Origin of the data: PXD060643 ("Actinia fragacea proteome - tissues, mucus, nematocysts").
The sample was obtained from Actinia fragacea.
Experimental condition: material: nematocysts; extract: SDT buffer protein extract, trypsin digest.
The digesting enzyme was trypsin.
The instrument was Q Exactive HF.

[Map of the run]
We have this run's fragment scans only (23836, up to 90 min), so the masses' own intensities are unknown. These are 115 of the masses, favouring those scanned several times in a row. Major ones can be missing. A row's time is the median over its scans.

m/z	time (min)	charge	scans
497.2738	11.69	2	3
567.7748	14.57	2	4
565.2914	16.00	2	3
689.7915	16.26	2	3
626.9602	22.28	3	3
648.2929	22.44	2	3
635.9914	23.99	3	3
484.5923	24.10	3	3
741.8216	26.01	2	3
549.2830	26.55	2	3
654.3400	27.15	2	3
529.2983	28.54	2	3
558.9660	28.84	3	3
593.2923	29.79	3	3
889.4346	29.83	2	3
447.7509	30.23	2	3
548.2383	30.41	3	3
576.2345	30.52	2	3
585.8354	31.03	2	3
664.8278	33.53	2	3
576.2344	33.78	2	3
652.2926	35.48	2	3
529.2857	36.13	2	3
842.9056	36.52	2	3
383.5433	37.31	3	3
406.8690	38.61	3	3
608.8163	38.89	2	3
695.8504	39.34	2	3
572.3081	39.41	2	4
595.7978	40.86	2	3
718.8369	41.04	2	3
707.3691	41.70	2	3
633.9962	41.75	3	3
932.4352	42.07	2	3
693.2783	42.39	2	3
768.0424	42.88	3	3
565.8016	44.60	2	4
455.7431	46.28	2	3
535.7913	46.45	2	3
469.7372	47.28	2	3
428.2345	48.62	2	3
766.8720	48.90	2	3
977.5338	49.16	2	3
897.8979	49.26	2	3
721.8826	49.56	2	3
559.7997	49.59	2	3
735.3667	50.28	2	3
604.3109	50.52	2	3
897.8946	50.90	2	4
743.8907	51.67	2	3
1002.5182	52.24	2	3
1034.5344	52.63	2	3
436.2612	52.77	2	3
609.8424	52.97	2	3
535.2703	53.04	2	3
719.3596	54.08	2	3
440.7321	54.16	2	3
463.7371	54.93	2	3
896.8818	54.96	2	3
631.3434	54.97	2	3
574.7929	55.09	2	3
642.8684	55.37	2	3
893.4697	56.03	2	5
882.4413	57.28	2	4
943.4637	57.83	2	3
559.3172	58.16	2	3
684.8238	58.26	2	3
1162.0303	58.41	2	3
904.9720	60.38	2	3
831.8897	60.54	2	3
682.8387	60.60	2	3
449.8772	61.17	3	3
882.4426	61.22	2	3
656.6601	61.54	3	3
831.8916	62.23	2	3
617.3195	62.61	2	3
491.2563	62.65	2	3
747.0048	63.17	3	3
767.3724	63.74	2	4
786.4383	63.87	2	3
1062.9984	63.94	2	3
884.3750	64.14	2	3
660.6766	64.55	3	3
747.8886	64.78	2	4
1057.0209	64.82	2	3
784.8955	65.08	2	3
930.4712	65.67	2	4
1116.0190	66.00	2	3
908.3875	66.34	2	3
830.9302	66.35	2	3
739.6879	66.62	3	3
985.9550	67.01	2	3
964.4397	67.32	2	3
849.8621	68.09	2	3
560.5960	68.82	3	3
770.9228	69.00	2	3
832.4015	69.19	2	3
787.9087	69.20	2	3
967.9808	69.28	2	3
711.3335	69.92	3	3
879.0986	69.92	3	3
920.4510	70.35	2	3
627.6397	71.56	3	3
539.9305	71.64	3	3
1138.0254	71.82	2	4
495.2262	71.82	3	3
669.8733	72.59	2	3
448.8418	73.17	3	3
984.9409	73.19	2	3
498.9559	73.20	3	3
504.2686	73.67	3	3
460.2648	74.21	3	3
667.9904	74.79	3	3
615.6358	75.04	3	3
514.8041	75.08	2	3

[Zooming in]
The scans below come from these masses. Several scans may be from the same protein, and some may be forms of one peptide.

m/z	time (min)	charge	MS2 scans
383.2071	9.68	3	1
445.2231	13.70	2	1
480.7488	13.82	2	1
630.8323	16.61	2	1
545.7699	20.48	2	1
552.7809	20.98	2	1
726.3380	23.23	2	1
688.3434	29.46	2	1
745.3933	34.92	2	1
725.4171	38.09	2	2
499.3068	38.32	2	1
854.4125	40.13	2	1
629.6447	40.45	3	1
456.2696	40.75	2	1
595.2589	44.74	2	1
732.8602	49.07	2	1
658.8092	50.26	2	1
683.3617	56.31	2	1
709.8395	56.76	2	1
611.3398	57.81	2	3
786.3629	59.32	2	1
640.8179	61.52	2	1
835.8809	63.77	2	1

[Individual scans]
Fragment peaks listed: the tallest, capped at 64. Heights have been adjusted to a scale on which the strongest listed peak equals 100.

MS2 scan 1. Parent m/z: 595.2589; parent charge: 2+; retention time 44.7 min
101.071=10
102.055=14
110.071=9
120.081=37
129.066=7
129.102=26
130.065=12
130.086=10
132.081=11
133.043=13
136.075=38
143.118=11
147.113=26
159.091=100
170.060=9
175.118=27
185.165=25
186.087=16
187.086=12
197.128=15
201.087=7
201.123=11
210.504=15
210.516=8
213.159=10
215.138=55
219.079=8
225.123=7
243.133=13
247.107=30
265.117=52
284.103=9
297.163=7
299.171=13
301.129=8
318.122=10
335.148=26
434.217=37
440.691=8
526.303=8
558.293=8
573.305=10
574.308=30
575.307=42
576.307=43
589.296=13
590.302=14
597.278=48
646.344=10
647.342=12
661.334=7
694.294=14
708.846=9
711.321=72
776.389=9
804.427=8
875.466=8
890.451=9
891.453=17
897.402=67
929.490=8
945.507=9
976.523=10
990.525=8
Assignments: 175.118 is y1+ +R, 335.148 is y2+ +C[+57.0215], 434.217 is y3+ +V, 597.278 is y4+ +Y, 711.321 is y5+ +N, 897.402 is y6+ +W, 318.122 is y2-NH3+, 694.294 is y5-NH3+, 440.691 is y6-NH3++, 102.055 is a1+, 265.117 is a2+, 301.129 is int(WN), 133.043 is imm. C(cam), 136.075 is imm. Y, 159.091 is imm. W
Suggested sequence: EYWNYVC[+57.0215]R
Estimated confidence: confident
Alternatives: nothing close

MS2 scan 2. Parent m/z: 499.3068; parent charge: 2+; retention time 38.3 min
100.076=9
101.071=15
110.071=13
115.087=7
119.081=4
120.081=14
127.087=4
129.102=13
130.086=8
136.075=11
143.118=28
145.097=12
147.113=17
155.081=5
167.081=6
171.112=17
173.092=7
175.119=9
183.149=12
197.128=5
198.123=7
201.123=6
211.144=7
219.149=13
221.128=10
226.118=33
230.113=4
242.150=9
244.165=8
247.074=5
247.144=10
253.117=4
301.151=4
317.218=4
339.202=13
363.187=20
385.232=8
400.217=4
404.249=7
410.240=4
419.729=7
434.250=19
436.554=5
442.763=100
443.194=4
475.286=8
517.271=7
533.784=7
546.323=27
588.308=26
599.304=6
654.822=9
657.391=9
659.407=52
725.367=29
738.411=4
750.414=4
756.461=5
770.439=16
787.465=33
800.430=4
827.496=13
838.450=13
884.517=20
Assignments: 147.113 is y1+ +K, 317.218 is y3+ +GI, 404.249 is y4+ +S, 475.286 is y5+ +A, 546.323 is y6+ +A, 659.407 is y7+ +L, 787.465 is y8+ +Q, 884.517 is y9+ +P, 442.763 is y9++, 211.144 is b2+ +IP, 339.202 is b3+ +Q, 738.411 is b8+, 129.102 is y1-H2O+, 130.086 is y1-NH3+, 770.439 is y8-NH3+, 385.232 is y8-H2O++, 434.250 is y9-NH3++, 183.149 is a2+, 143.118 is int(GI-CO), 171.112 is int(GI), 198.123 is int(PQ-CO), 226.118 is int(PQ), 230.113 is int(AAS), 242.150 is int(QL), 410.240 is int(PQLA), 101.071 is imm. Q
Suggested sequence: IPQLAASGIK
Estimated confidence: confident
Alternatives: nothing close

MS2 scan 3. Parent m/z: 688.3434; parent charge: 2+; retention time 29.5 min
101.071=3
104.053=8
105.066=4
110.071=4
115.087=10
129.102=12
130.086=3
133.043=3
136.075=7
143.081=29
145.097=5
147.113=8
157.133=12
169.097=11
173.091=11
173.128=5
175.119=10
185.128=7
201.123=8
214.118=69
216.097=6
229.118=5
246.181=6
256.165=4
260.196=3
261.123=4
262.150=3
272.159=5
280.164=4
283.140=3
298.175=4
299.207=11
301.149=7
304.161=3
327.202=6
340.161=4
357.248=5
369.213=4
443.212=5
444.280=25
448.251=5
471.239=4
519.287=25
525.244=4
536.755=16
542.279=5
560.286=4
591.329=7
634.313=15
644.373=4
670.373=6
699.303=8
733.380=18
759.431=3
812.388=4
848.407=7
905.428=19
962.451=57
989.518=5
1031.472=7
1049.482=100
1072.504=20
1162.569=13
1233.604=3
Assignments: 175.119 is y1+ +R, 262.150 is y2+ +S, 448.251 is y4+ +SV, 519.287 is y5+ +A, 634.313 is y6+ +D, 733.380 is y7+ +V, 848.407 is y8+ +D, 905.428 is y9+ +G, 962.451 is y10+ +G, 1049.482 is y11+ +S, 525.244 is y11++, 1162.569 is y12+ +L, 1233.604 is y13+ +A, 143.081 is b2+ +AA, 214.118 is b3+ +A, 327.202 is b4+ +L, 1031.472 is y11-H2O+, 115.087 is a2+, 299.207 is a4+, 157.133 is int(AL-CO), 173.128 is int(LS-CO), 185.128 is int(AL), 201.123 is int(LS), 256.165 is int(AAL), 272.159 is int(ALS)
Suggested sequence: AAALSGGDVDASVSR
Estimated confidence: confident
Alternatives: nothing close

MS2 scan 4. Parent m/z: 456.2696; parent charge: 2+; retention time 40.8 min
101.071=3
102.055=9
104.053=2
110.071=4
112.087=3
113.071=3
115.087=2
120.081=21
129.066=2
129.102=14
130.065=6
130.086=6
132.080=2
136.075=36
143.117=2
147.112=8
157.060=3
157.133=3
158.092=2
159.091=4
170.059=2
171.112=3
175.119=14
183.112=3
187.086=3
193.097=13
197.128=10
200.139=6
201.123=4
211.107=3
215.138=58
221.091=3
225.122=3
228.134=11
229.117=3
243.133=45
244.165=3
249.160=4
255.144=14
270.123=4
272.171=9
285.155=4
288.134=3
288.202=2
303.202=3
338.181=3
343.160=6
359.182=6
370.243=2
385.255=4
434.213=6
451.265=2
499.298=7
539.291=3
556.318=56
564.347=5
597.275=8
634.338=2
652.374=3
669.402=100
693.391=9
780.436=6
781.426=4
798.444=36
Assignments: 175.119 is y1+ +R, 272.171 is y2+ +P, 385.255 is y3+ +L, 499.298 is y4+ +N, 556.318 is y5+ +G, 669.402 is y6+ +I, 798.444 is y7+ +E, 243.133 is b2+ +IE, 158.092 is y1-NH3+, 255.144 is y2-NH3+, 539.291 is y5-NH3+, 652.374 is y6-NH3+, 780.436 is y7-H2O+, 225.122 is b2-H2O+, 215.138 is a2+, 143.117 is int(IG-CO), 171.112 is int(IG), 200.139 is int(NL-CO), 228.134 is int(NL), 285.155 is int(IGN), 102.055 is imm. E, 112.087 is imm. R-NH3
Suggested sequence: IEIGNLPR
Estimated confidence: confident
Alternatives: nothing close

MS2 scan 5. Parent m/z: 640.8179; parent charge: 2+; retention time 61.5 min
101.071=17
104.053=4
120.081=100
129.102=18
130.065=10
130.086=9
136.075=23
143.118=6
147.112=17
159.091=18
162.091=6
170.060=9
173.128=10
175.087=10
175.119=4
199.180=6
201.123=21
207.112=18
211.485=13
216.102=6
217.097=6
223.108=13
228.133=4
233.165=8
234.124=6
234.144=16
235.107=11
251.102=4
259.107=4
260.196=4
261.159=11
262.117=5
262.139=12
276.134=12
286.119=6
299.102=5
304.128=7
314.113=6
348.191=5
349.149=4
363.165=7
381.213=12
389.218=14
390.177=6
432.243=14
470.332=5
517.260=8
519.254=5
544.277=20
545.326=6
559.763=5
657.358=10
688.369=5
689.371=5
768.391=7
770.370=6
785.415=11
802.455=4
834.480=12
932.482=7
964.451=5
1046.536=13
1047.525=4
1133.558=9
Assignments: 147.112 is y1+ +K, 234.144 is y2+ +S, 381.213 is y3+ +F, 544.277 is y4+ +Y, 657.358 is y5+ +I, 785.415 is y6+ +Q, 932.482 is y7+ +F, 1046.536 is y8+ +N, 1133.558 is y9+ +S, 235.107 is b2+ +FS, 349.149 is b3+ +N, 129.102 is y1-H2O+, 130.086 is y1-NH3+, 768.391 is y6-NH3+, 217.097 is b2-H2O+, 207.112 is a2+, 234.124 is int(NF-CO), 262.117 is int(NF), 276.134 is int(FQ), 389.218 is int(FQI), 390.177 is int(NFQ), 101.071 is imm. Q, 120.081 is imm. F, 136.075 is imm. Y
Suggested sequence: FSNFQIYFSK
Estimated confidence: confident
Alternatives: nothing close

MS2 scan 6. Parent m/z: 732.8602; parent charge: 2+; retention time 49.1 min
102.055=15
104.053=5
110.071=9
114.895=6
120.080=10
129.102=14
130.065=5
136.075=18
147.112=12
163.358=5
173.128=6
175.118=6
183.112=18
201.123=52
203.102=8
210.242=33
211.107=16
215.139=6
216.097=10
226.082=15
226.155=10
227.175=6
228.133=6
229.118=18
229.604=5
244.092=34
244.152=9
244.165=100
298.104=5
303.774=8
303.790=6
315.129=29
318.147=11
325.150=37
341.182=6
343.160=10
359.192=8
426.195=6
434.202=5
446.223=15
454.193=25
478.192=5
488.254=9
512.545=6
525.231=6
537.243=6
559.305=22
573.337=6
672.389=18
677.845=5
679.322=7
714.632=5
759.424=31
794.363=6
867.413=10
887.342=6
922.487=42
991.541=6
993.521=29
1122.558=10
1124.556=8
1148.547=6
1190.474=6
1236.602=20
Assignments: 147.112 is y1+ +K, 244.165 is y2+ +P, 359.192 is y3+ +D, 446.223 is y4+ +S, 559.305 is y5+ +L, 672.389 is y6+ +I, 759.424 is y7+ +S, 922.487 is y8+ +Y, 993.521 is y9+ +A, 1122.558 is y10+ +E, 1236.602 is y11+ +N, 229.118 is b2+ +EV, 343.160 is b3+ +N, 129.102 is y1-H2O+, 226.155 is y2-H2O+, 341.182 is y3-H2O+, 488.254 is y9-H2O++, 211.107 is b2-H2O+, 325.150 is b3-H2O+, 454.193 is b4-H2O+, 525.231 is b5-H2O+, 102.055 is a1+, 201.123 is a2+, 216.097 is int(NE-CO), 226.082 is int(NE-H2O), 227.175 is int(IL), 244.092 is int(NE), 315.129 is int(NEA), 478.192 is int(NEAY), 136.075 is imm. Y
Suggested sequence: EVNEAYSILSDPK
Estimated confidence: fairly confident
Alternatives: nothing close

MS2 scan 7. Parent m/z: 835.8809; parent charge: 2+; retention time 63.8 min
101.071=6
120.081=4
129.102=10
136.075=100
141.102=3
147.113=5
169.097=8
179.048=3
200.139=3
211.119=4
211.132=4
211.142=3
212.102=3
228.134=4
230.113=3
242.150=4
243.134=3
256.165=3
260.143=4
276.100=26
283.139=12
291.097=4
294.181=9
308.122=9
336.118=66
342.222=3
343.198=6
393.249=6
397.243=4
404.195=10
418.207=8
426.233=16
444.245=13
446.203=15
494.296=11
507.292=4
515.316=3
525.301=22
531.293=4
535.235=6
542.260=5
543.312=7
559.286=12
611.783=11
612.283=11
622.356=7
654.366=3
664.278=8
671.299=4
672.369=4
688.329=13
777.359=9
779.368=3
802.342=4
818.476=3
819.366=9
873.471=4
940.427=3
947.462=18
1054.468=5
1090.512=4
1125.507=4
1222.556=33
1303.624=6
Assignments: 179.048 is y1+ +C[+57.0215], 276.100 is y2+ +P, 404.195 is y3+ +K, 535.235 is y4+ +M, 664.278 is y5+ +E, 777.359 is y6+ +I, 940.427 is y7+ +Y, 1054.468 is y8+ +N, 1125.507 is y9+ +A, 1222.556 is y10+ +P, 611.783 is y10++, 336.118 is b3+ +DGY, 308.122 is a3+, 141.102 is int(PA-CO), 169.097 is int(PA), 211.142 is int(IP), 243.134 is int(IE), 260.143 is int(MK), 283.139 is int(PAN), 446.203 is int(PANY), 559.286 is int(PANYI), 688.329 is int(PANYIE), 136.075 is imm. Y, 612.283 is y10++ isotope
Suggested sequence: DGYIPANYIEMKPC[+57.0215]
Estimated confidence: confident
Alternatives: nothing close

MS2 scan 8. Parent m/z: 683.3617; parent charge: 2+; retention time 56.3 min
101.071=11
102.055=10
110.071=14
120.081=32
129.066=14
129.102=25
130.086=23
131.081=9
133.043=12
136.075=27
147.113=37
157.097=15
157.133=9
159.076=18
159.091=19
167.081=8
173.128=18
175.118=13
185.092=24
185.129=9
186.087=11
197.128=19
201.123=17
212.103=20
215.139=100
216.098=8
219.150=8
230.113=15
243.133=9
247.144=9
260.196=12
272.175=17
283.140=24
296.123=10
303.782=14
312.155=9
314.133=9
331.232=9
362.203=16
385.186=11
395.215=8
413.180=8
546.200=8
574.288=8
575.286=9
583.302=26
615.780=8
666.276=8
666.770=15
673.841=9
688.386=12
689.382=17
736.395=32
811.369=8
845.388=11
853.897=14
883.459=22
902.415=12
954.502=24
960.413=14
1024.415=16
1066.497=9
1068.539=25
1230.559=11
Assignments: 147.113 is y1+ +K, 362.203 is y3+ +NT, 736.395 is y6+ +FQV, 883.459 is y7+ +F, 954.502 is y8+ +A, 1068.539 is y9+ +N, 583.302 is y10++ +P, 201.123 is b2+ +IS, 129.102 is y1-H2O+, 130.086 is y1-NH3+, 173.128 is a2+, 283.140 is int(PNA), 101.071 is imm. Q, 120.081 is imm. F
Suggested sequence: ISPNAFFQVNTK
Estimated confidence: confident
Alternatives: nothing close

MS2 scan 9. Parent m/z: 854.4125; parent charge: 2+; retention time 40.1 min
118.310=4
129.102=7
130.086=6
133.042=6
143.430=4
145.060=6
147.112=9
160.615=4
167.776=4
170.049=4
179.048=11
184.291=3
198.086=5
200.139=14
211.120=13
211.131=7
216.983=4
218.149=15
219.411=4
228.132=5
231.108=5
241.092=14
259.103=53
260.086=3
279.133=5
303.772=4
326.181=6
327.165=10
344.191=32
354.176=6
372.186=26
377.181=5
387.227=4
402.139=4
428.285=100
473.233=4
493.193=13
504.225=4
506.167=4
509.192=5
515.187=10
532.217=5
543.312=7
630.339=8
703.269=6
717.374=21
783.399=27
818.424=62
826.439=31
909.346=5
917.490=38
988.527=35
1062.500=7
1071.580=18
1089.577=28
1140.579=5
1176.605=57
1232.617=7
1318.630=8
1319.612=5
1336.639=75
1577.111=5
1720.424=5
Assignments: 147.112 is y1+ +K, 218.149 is y2+ +A, 428.285 is y4+ +PL, 543.312 is y5+ +D, 630.339 is y6+ +S, 717.374 is y7+ +S, 818.424 is y8+ +T, 917.490 is y9+ +V, 988.527 is y10+ +A, 1089.577 is y11+ +T, 1176.605 is y12+ +S, 1336.639 is y13+ +C[+57.0215], 145.060 is b2+ +GS, 259.103 is b3+ +N, 372.186 is b4+ +I, 532.217 is b5+ +C[+57.0215], 129.102 is y1-H2O+, 130.086 is y1-NH3+, 200.139 is y2-H2O+, 1318.630 is y13-H2O+, 1319.612 is y13-NH3+, 241.092 is b3-H2O+, 354.176 is b4-H2O+, 515.187 is b5-NH3+, 703.269 is b7-NH3+, 231.108 is a3+, 344.191 is a4+, 504.225 is a5+, 228.132 is int(NI), 133.042 is imm. C(cam)
Suggested sequence: GSNIC[+57.0215]STAVTSSDPLAK
Estimated confidence: confident
Alternatives: nothing close

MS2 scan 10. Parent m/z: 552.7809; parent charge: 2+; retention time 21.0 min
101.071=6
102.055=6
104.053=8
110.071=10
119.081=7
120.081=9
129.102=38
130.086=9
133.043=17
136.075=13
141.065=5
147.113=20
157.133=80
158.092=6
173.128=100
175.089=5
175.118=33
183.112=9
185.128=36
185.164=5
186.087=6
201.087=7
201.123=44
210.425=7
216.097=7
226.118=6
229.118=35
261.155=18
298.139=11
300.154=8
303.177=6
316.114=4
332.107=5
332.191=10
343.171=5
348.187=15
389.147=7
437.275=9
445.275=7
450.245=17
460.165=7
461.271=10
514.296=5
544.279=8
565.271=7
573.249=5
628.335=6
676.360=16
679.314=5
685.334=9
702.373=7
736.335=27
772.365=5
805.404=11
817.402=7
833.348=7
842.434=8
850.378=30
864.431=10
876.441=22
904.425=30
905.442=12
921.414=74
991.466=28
Assignments: 147.113 is y1+ +K, 261.155 is y2+ +N, 348.187 is y3+ +S, 461.271 is y4+ +L, 676.360 is y6+ +SQ, 805.404 is y7+ +E, 876.441 is y8+ +A, 991.466 is y9+ +D, 229.118 is b2+ +ID, 300.154 is b3+ +A, 129.102 is y1-H2O+, 130.086 is y1-NH3+, 201.123 is a2+, 316.114 is int(DAE), 101.071 is imm. Q, 102.055 is imm. E
Suggested sequence: IDAESQLSNK
Estimated confidence: confident
Alternatives: nothing close

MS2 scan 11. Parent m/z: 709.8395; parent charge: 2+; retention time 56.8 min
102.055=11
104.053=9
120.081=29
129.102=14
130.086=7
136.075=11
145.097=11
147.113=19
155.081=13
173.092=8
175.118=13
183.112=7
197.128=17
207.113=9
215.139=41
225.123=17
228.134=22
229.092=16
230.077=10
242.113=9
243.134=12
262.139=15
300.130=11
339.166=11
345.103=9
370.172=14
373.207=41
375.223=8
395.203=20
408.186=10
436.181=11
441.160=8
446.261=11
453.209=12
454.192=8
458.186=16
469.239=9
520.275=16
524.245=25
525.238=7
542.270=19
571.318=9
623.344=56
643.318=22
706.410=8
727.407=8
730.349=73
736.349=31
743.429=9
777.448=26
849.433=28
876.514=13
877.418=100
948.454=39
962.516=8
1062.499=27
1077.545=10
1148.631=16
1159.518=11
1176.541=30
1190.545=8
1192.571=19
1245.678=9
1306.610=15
Assignments: 175.118 is y1+ +R, 395.203 is y3+ +GY, 542.270 is y4+ +F, 643.318 is y5+ +T, 730.349 is y6+ +S, 948.454 is y8+ +AF, 1062.499 is y9+ +N, 1176.541 is y10+ +N, 243.134 is b2+ +EL, 1159.518 is y10-NH3+, 225.123 is b2-H2O+, 339.166 is b3-H2O+, 453.209 is b4-H2O+, 454.192 is b4-NH3+, 524.245 is b5-H2O+, 102.055 is a1+, 215.139 is a2+, 229.092 is int(NN), 300.130 is int(NNA), 120.081 is imm. F, 136.075 is imm. Y
Suggested sequence: ELNNAFSTFGYR
Estimated confidence: confident
Alternatives: nothing close
Probably co-isolated: INDDLISEFPEK (2+, m/z 710.36): 147.113 is y1+, 228.134 is b2+, 373.207 is y3+, 458.186 is b4+, 520.275 is y4+, 736.349 is y6+, 849.433 is y7+, 962.516 is y8+, 1077.545 is y9+, 1192.571 is y10+, 1306.610 is y11+

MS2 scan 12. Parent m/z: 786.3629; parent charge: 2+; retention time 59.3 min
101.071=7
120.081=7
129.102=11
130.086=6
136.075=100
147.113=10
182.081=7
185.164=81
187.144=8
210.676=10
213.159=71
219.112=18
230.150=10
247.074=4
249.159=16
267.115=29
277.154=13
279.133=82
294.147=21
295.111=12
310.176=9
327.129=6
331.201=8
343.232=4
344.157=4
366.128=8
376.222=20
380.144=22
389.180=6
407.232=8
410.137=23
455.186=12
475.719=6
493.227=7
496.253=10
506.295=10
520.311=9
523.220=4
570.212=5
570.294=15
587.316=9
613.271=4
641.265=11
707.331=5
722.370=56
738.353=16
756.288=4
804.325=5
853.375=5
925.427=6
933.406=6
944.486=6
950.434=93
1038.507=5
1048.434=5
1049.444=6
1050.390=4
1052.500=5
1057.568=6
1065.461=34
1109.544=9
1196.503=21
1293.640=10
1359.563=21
Assignments: 147.113 is y1+ +K, 310.176 is y2+ +Y, 496.253 is y3+ +W, 738.353 is y5+ +NQ, 853.375 is y6+ +D, 950.434 is y7+ +P, 475.719 is y7++, 1065.461 is y8+ +D, 1196.503 is y9+ +M, 1359.563 is y10+ +Y, 213.159 is b2+ +VL, 376.222 is b3+ +Y, 129.102 is y1-H2O+, 130.086 is y1-NH3+, 933.406 is y7-NH3+, 1048.434 is y8-NH3+, 185.164 is a2+, 247.074 is int(MD), 249.159 is int(LY-CO), 267.115 is int(YM-CO), 277.154 is int(LY), 295.111 is int(YM), 327.129 is int(PDN), 410.137 is int(YMD), 455.186 is int(PDNQ), 523.220 is int(LYMD), 641.265 is int(PDNQW), 804.325 is int(PDNQWY), 101.071 is imm. Q, 136.075 is imm. Y, 1049.444 is y8-NH3+ isotope
Suggested sequence: VLYMDPDNQWYK
Estimated confidence: confident
Alternatives: nothing close

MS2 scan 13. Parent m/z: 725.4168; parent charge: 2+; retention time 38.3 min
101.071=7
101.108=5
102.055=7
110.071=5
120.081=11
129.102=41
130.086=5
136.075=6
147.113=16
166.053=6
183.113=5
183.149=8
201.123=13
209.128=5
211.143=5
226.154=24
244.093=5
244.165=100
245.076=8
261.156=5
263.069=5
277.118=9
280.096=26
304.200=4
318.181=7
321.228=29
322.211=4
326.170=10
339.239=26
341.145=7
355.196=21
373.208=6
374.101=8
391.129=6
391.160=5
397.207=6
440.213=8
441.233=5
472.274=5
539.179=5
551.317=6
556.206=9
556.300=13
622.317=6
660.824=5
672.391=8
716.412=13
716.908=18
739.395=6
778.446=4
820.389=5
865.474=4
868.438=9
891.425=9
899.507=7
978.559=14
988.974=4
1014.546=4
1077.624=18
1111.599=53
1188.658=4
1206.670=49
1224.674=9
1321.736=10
Assignments: 147.113 is y1+ +K, 244.165 is y2+ +P, 373.208 is y3+ +E, 472.274 is y4+ +V, 672.391 is y6+ +SI, 1014.546 is y9+ +DQV, 1111.599 is y10+ +P, 556.300 is y10++, 1224.674 is y11+ +L, 1321.736 is y12+ +P, 226.154 is b2+ +KP, 339.239 is b3+ +L, 551.317 is b5+ +PD, 778.446 is b7+ +QV, 865.474 is b8+ +S, 978.559 is b9+ +I, 1077.624 is b10+ +V, 1206.670 is b11+ +E, 129.102 is y1-H2O+, 130.086 is y1-NH3+, 355.196 is y3-H2O+, 209.128 is b2-NH3+, 321.228 is b3-H2O+, 322.211 is b3-NH3+, 1188.658 is b11-H2O+, 101.108 is a1+, 716.412 is precursor-H2O++, 716.908 is precursor-NH3++, 183.113 is int(SI-H2O), 183.149 is int(PL-CO), 201.123 is int(SI), 211.143 is int(PL), 244.093 is int(DQ), 326.170 is int(LPD), 341.145 is int(PDQ), 440.213 is int(PDQV), 101.071 is imm. Q, 102.055 is imm. E
Suggested sequence: KPLPDQVSIVEPK
Estimated confidence: confident
Alternatives: nothing close

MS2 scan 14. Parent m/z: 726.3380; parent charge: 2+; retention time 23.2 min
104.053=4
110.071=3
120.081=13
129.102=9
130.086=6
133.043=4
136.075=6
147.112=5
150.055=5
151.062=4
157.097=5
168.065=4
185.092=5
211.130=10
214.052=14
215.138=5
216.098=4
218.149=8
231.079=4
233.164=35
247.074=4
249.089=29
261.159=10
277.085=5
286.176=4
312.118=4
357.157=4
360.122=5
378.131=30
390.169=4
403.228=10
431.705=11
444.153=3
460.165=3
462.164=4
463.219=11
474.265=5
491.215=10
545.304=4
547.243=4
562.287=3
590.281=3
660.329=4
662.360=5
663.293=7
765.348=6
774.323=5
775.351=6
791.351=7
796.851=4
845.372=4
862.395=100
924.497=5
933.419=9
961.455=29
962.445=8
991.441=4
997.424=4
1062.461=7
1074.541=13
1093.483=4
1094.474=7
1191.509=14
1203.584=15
Assignments: 147.112 is y1+ +K, 218.149 is y2+ +A, 663.293 is y6+, 791.351 is y7+ +Q, 862.395 is y8+ +A, 933.419 is y9+ +A, 1062.461 is y10+ +E, 1191.509 is y11+ +E, 261.159 is b2+ +FI, 590.281 is b5+ +EEA, 129.102 is y1-H2O+, 130.086 is y1-NH3+, 774.323 is y7-NH3+, 233.164 is a2+, 562.287 is a5+, 216.098 is int(QS), 120.081 is imm. F
Suggested sequence: FIEEAAQSNEDAK
Estimated confidence: confident
Alternatives: nothing close

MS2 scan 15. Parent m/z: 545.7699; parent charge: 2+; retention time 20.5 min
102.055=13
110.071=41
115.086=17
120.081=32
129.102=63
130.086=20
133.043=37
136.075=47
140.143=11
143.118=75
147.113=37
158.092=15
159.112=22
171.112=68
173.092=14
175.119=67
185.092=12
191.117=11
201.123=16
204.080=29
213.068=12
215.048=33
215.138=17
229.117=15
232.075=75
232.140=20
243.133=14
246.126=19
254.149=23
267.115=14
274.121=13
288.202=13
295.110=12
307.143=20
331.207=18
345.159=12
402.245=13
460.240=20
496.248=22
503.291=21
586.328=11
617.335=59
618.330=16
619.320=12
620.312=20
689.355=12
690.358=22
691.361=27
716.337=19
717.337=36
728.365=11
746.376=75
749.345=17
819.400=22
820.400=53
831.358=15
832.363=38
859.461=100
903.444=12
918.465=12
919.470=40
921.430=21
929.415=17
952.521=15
Assignments: 175.119 is y1+ +R, 232.140 is y2+ +G, 331.207 is y3+ +V, 402.245 is y4+ +A, 503.291 is y5+ +T, 617.335 is y6+ +N, 746.376 is y7+ +E, 859.461 is y8+ +L, 232.075 is b2+ +AC[+57.0215], 345.159 is b3+ +L, 158.092 is y1-NH3+, 728.365 is y7-H2O+, 204.080 is a2+, 102.055 is imm. E, 133.043 is imm. C(cam)
Suggested sequence: AC[+57.0215]LENTAVGR
Estimated confidence: confident
Alternatives: nothing close

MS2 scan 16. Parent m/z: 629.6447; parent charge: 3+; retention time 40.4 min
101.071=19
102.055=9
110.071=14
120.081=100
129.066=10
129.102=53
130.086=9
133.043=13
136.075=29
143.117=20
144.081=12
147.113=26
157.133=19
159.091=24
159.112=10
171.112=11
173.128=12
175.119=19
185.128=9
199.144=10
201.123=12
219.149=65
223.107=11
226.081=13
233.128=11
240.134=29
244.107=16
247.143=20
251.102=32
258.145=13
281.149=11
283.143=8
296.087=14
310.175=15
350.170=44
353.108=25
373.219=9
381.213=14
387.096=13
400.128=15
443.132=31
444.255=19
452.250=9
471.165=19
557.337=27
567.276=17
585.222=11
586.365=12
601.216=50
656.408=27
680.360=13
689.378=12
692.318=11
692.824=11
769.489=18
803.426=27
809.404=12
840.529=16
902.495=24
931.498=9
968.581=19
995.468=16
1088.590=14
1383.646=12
Assignments: 147.113 is y1+ +K, 310.175 is y2+ +Y, 381.213 is y3+ +A, 452.250 is y4+ +A, 567.276 is y5+ +D, 680.360 is y6+ +I, 809.404 is y7+ +E, 995.468 is y9+ +DA, 1383.646 is y12+ +PYQ, 692.318 is y12++, 247.143 is b2+ +FV, 129.102 is y1-H2O+, 130.086 is y1-NH3+, 219.149 is a2+, 101.071 is imm. Q, 102.055 is imm. E, 120.081 is imm. F, 136.075 is imm. Y, 692.824 is y12++ isotope
Suggested sequence: FVEKPYQDAEIDAAYK
Estimated confidence: confident
Alternatives: nothing close

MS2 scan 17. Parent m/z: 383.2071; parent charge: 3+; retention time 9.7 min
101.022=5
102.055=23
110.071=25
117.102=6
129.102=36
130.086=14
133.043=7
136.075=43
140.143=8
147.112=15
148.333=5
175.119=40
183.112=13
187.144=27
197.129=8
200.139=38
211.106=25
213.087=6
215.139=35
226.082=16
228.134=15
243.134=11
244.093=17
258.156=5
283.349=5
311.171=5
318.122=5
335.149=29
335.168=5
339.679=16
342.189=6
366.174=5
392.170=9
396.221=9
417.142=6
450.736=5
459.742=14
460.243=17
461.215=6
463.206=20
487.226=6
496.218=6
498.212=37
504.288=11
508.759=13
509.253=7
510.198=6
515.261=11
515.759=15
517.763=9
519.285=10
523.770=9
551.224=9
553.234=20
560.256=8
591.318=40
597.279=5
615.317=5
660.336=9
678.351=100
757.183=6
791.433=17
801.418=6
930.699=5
Assignments: 175.119 is y1+ +R, 504.288 is y4+ +SNK, 591.318 is y5+ +S, 678.351 is y6+ +S, 339.679 is y6++, 791.433 is y7+ +L, 396.221 is y7++, 517.763 is y9++ +EN, 243.134 is b2+ +LE, 660.336 is y6-H2O+, 508.759 is y9-H2O++, 509.253 is y9-NH3++, 215.139 is a2+, 102.055 is imm. E
Suggested sequence: LENLSSSNKR
Estimated confidence: confident
Alternatives: nothing close

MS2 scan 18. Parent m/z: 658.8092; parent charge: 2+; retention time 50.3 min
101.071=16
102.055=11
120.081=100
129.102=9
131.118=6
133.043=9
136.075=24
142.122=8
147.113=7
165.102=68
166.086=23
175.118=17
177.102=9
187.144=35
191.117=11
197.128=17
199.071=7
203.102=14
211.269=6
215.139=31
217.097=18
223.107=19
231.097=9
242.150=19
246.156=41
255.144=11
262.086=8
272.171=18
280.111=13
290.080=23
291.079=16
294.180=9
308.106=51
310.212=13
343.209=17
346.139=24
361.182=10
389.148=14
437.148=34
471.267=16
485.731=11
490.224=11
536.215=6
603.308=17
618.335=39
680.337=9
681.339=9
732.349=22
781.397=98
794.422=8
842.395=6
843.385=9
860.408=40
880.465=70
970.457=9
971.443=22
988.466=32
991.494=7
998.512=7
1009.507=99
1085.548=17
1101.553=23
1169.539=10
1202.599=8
Assignments: 175.118 is y1+ +R, 272.171 is y2+ +P, 343.209 is y3+ +A, 471.267 is y4+ +Q, 618.335 is y5+ +F, 781.397 is y6+ +Y, 880.465 is y7+ +V, 1009.507 is y8+ +E, 1169.539 is y9+ +C[+57.0215], 308.106 is b2+ +FC[+57.0215], 437.148 is b3+ +E, 536.215 is b4+ +V, 255.144 is y2-NH3+, 991.494 is y8-H2O+, 280.111 is a2+, 262.086 is int(C[+57.0215]E-CO), 290.080 is int(C[+57.0215]E), 389.148 is int(C[+57.0215]EV), 101.071 is imm. Q, 102.055 is imm. E, 120.081 is imm. F, 133.043 is imm. C(cam), 136.075 is imm. Y
Suggested sequence: FC[+57.0215]EVYFQAPR
Estimated confidence: confident
Alternatives: nothing close

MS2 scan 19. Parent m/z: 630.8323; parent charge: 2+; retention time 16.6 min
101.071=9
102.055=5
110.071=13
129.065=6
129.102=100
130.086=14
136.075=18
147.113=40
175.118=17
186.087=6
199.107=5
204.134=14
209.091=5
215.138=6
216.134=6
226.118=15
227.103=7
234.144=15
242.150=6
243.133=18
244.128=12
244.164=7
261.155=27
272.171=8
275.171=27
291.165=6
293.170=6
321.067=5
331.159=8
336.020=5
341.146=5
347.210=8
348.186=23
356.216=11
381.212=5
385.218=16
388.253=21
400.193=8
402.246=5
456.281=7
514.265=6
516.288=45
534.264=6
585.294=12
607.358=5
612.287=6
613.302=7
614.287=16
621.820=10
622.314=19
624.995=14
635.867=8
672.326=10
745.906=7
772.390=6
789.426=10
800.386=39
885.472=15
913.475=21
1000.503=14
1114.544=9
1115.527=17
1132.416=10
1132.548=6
Relative to scan 10, this peptide measures about 156.10 Da heavier. The peaks in common include scan 10's y1+, y2+ and y3+. Moved by the same mass: that scan's b2+ to 385.218 (b3+ here).
Assignments: 147.113 is y1+ +K, 261.155 is y2+ +N, 348.186 is y3+ +S, 385.218 is b3+ +RID, 585.294 is b5+ +AE, 672.326 is b6+ +S, 800.386 is b7+ +Q, 913.475 is b8+ +L, 1000.503 is b9+ +S, 1114.544 is b10+ +N, 129.102 is y1-H2O+, 130.086 is y1-NH3+, 244.128 is y2-NH3+, 331.159 is y3-NH3+, 772.390 is a7+, 885.472 is a8+, 621.820 is precursor-H2O++, 622.314 is precursor-NH3++, 101.071 is imm. Q, 102.055 is imm. E
Suggested sequence: RIDAESQLSNK
Estimated confidence: confident
Alternatives: nothing close

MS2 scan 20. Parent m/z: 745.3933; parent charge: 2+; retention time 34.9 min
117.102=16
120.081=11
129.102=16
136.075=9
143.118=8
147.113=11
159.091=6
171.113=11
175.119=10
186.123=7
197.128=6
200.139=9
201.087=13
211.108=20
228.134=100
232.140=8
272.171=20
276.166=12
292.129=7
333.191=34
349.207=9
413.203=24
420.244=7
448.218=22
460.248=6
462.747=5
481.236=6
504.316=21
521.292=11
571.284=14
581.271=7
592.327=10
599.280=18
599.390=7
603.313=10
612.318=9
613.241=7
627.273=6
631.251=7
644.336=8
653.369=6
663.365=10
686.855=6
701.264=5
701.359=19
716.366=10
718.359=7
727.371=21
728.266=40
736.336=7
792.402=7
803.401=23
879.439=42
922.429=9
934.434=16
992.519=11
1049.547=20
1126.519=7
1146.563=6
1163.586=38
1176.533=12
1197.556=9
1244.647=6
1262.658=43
Assignments: 147.113 is y1+ +K, 349.207 is y3+ +TT, 420.244 is y4+ +A, 521.292 is y5+ +T, 592.327 is y6+ +A, 663.365 is y7+ +A, 792.402 is y8+ +E, 879.439 is y9+ +S, 992.519 is y10+ +L, 1049.547 is y11+ +G, 1163.586 is y12+ +N, 1262.658 is y13+ +V, 228.134 is b2+ +VQ, 129.102 is y1-H2O+, 1146.563 is y12-NH3+, 1244.647 is y13-H2O+, 686.855 is y14-H2O++, 211.108 is b2-NH3+, 481.236 is b5-NH3+, 200.139 is a2+
Suggested sequence: VQVNGLSEAATATTK
Estimated confidence: confident
Alternatives: nothing close

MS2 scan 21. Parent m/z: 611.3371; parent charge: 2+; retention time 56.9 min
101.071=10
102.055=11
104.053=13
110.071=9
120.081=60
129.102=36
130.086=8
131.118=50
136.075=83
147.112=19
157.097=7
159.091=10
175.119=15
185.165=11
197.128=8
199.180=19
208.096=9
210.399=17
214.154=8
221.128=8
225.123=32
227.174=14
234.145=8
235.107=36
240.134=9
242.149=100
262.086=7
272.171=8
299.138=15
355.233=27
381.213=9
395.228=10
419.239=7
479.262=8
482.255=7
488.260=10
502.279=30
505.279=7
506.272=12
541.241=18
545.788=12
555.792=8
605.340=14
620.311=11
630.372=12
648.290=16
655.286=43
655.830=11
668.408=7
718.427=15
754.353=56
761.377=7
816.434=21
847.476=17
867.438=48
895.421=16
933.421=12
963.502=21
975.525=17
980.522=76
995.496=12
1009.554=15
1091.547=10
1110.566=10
Assignments: 147.112 is y1+ +K, 234.145 is y2+ +S, 381.213 is y3+ +F, 541.241 is y4+ +C[+57.0215], 655.286 is y5+ +N, 754.353 is y6+ +V, 867.438 is y7+ +I, 980.522 is y8+ +L, 242.149 is b2+ +LQ, 355.233 is b3+ +L, 129.102 is y1-H2O+, 130.086 is y1-NH3+, 963.502 is y8-NH3+, 482.255 is y8-NH3++, 1091.547 is y9-NH3+, 545.788 is y9-H2O++, 225.123 is b2-NH3+, 214.154 is a2+, 199.180 is int(LI-CO), 227.174 is int(LI), 235.107 is int(FS), 101.071 is imm. Q, 120.081 is imm. F
Suggested sequence: LQLIVNC[+57.0215]FSK
Estimated confidence: confident
Alternatives: nothing close

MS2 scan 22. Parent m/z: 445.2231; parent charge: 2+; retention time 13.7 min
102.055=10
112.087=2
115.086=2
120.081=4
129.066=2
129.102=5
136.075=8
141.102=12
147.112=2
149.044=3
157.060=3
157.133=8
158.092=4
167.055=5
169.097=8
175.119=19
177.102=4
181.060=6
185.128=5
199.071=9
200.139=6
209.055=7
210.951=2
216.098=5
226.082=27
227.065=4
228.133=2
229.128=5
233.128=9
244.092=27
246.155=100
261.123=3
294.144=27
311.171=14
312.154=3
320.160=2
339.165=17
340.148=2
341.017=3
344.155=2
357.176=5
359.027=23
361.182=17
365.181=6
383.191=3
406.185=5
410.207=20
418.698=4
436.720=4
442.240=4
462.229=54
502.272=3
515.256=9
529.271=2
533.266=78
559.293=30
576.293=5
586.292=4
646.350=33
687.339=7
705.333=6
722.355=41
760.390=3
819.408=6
Assignments: 175.119 is y1+ +R, 246.155 is y2+ +A, 462.229 is y4+ +ES, 533.266 is y5+ +A, 646.350 is y6+ +L, 760.390 is y7+ +N, 244.092 is b2+ +EN, 357.176 is b3+ +L, 158.092 is y1-NH3+, 229.128 is y2-NH3+, 515.256 is y5-H2O+, 226.082 is b2-H2O+, 227.065 is b2-NH3+, 339.165 is b3-H2O+, 340.148 is b3-NH3+, 102.055 is a1+, 216.098 is a2+, 157.133 is int(LA-CO), 185.128 is int(LA), 200.139 is int(NL-CO), 228.133 is int(NL), 112.087 is imm. R-NH3
Suggested sequence: ENLAESAR
Estimated confidence: leaning
Alternatives: nothing close

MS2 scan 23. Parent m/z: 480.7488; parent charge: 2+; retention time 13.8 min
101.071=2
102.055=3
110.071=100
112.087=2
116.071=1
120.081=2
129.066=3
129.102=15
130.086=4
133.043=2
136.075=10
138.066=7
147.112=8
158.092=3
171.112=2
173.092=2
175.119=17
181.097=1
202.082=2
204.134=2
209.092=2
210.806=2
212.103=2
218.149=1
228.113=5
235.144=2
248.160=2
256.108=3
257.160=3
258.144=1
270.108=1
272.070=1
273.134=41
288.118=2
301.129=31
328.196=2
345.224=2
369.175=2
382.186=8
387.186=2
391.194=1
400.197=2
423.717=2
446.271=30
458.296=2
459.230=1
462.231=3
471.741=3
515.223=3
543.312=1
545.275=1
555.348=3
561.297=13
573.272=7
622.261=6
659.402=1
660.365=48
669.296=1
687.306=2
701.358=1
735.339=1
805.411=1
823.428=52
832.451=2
Assignments: 175.119 is y1+ +R, 345.224 is y3+ +AV, 446.271 is y4+ +T, 561.297 is y5+ +D, 660.365 is y6+ +V, 823.428 is y7+ +Y, 301.129 is b2+ +HY, 400.197 is b3+ +V, 515.223 is b4+ +D, 687.306 is b6+ +TA, 158.092 is y1-NH3+, 257.160 is y2-NH3+, 328.196 is y3-NH3+, 805.411 is y7-H2O+, 382.186 is b3-H2O+, 669.296 is b6-H2O+, 273.134 is a2+, 471.741 is precursor-H2O++, 171.112 is int(AV), 173.092 is int(TA), 270.108 is int(DTA-H2O), 288.118 is int(DTA), 387.186 is int(VDTA), 110.071 is imm. H, 112.087 is imm. R-NH3, 136.075 is imm. Y
Suggested sequence: HYVDTAVR
Estimated confidence: confident
Alternatives: nothing close

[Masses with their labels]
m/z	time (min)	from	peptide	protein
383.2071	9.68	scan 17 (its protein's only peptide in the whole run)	LENLSSSNKR	Dual adapter for phosphotyrosine and 3-phosphotyrosine and 3-phosphoinositide-like isoform X1 (A0A6P8I8N8) (rests on one peptide)
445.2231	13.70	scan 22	ENLAESAR (uncertain)	-
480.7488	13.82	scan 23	HYVDTAVR	40S ribosomal protein S3 (A0A6P8IHX1)
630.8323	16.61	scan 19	RIDAESQLSNK	Growth factor receptor-bound protein 2-like (A0A6P8HEP0)
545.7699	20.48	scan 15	AC[+57.0215]LENTAVGR	Uncharacterized protein LOC116306372 (A0A6P8IYN0)
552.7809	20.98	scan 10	IDAESQLSNK	Growth factor receptor-bound protein 2-like (A0A6P8HEP0)
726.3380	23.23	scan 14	FIEEAAQSNEDAK	tRNA (uracil(54)-C(5))-methyltransferase (A0A6P8ITD0)
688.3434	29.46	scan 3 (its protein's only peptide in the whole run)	AAALSGGDVDASVSR	Metalloendopeptidase (A0A6P8J3F8) (rests on one peptide)
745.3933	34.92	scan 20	VQVNGLSEAATATTK	Uncharacterized protein LOC116297595 (A0A6P8I2H0)
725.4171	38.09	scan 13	KPLPDQVSIVEPK	40S ribosomal protein S3 (A0A6P8IHX1)
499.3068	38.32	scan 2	IPQLAASGIK	AP-3 complex subunit mu-1-like (A0A6P8HZR8)
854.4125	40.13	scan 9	GSNIC[+57.0215]STAVTSSDPLAK	Uncharacterized protein LOC116304920 (A0A6P8IU57)
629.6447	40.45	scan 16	FVEKPYQDAEIDAAYK	Uncharacterized protein LOC116297595 (A0A6P8I2H0)
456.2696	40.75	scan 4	IEIGNLPR	tRNA (uracil(54)-C(5))-methyltransferase (A0A6P8ITD0)
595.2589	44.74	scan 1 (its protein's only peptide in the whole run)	EYWNYVC[+57.0215]R	Protein farnesyltransferase/geranylgeranyltransferase type-1 subunit alpha (A0A6P8J3W0) (rests on one peptide)
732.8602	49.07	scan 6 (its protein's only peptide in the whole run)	EVNEAYSILSDPK	DnaJ homolog subfamily C member 7-like (A0A6P8I1P4) (rests on one peptide)
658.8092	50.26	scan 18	FC[+57.0215]EVYFQAPR	Malectin-A-like (A0A6P8HDU1)
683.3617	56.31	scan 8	ISPNAFFQVNTK	tRNA (uracil(54)-C(5))-methyltransferase (A0A6P8ITD0)
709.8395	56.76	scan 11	ELNNAFSTFGYR	Peflin (A0A6P8I7V8)
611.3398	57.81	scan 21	LQLIVNC[+57.0215]FSK	Uncharacterized protein LOC116289893 (A0A6P8HC41)
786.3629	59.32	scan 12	VLYMDPDNQWYK	Growth factor receptor-bound protein 2-like (A0A6P8HEP0)
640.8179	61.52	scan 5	FSNFQIYFSK	Translationally-controlled tumor protein homolog (A0A6P8HQX1)
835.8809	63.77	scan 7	DGYIPANYIEMKPC[+57.0215]	Growth factor receptor-bound protein 2-like (A0A6P8HEP0)

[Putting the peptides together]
- Scans 4, 8 and 14: 3 peptides of tRNA (uracil(54)-C(5))-methyltransferase (LOC116304821, A0A6P8ITD0, Actinia tenebrosa). These scans cover residues 196-203, 286-298 and 551-562 of its 752 residues.
- Scans 7, 10, 12 and 19: 4 peptides of Growth factor receptor-bound protein 2-like (LOC116291199, A0A6P8HEP0, Actinia tenebrosa). These scans cover residues 27-38, 45-58 and 67-77 of its 213 residues.
- Scans 13 and 23: 2 peptides of 40S ribosomal protein S3 (LOC116301252, A0A6P8IHX1, Actinia tenebrosa). These scans cover residues 166-173 and 202-214 of its 236 residues.
- Scans 16 and 20: 2 peptides of Uncharacterized protein LOC116297595 (LOC116297595, A0A6P8I2H0, Actinia tenebrosa). These scans cover residues 333-348 and 1004-1018 of its 2120 residues.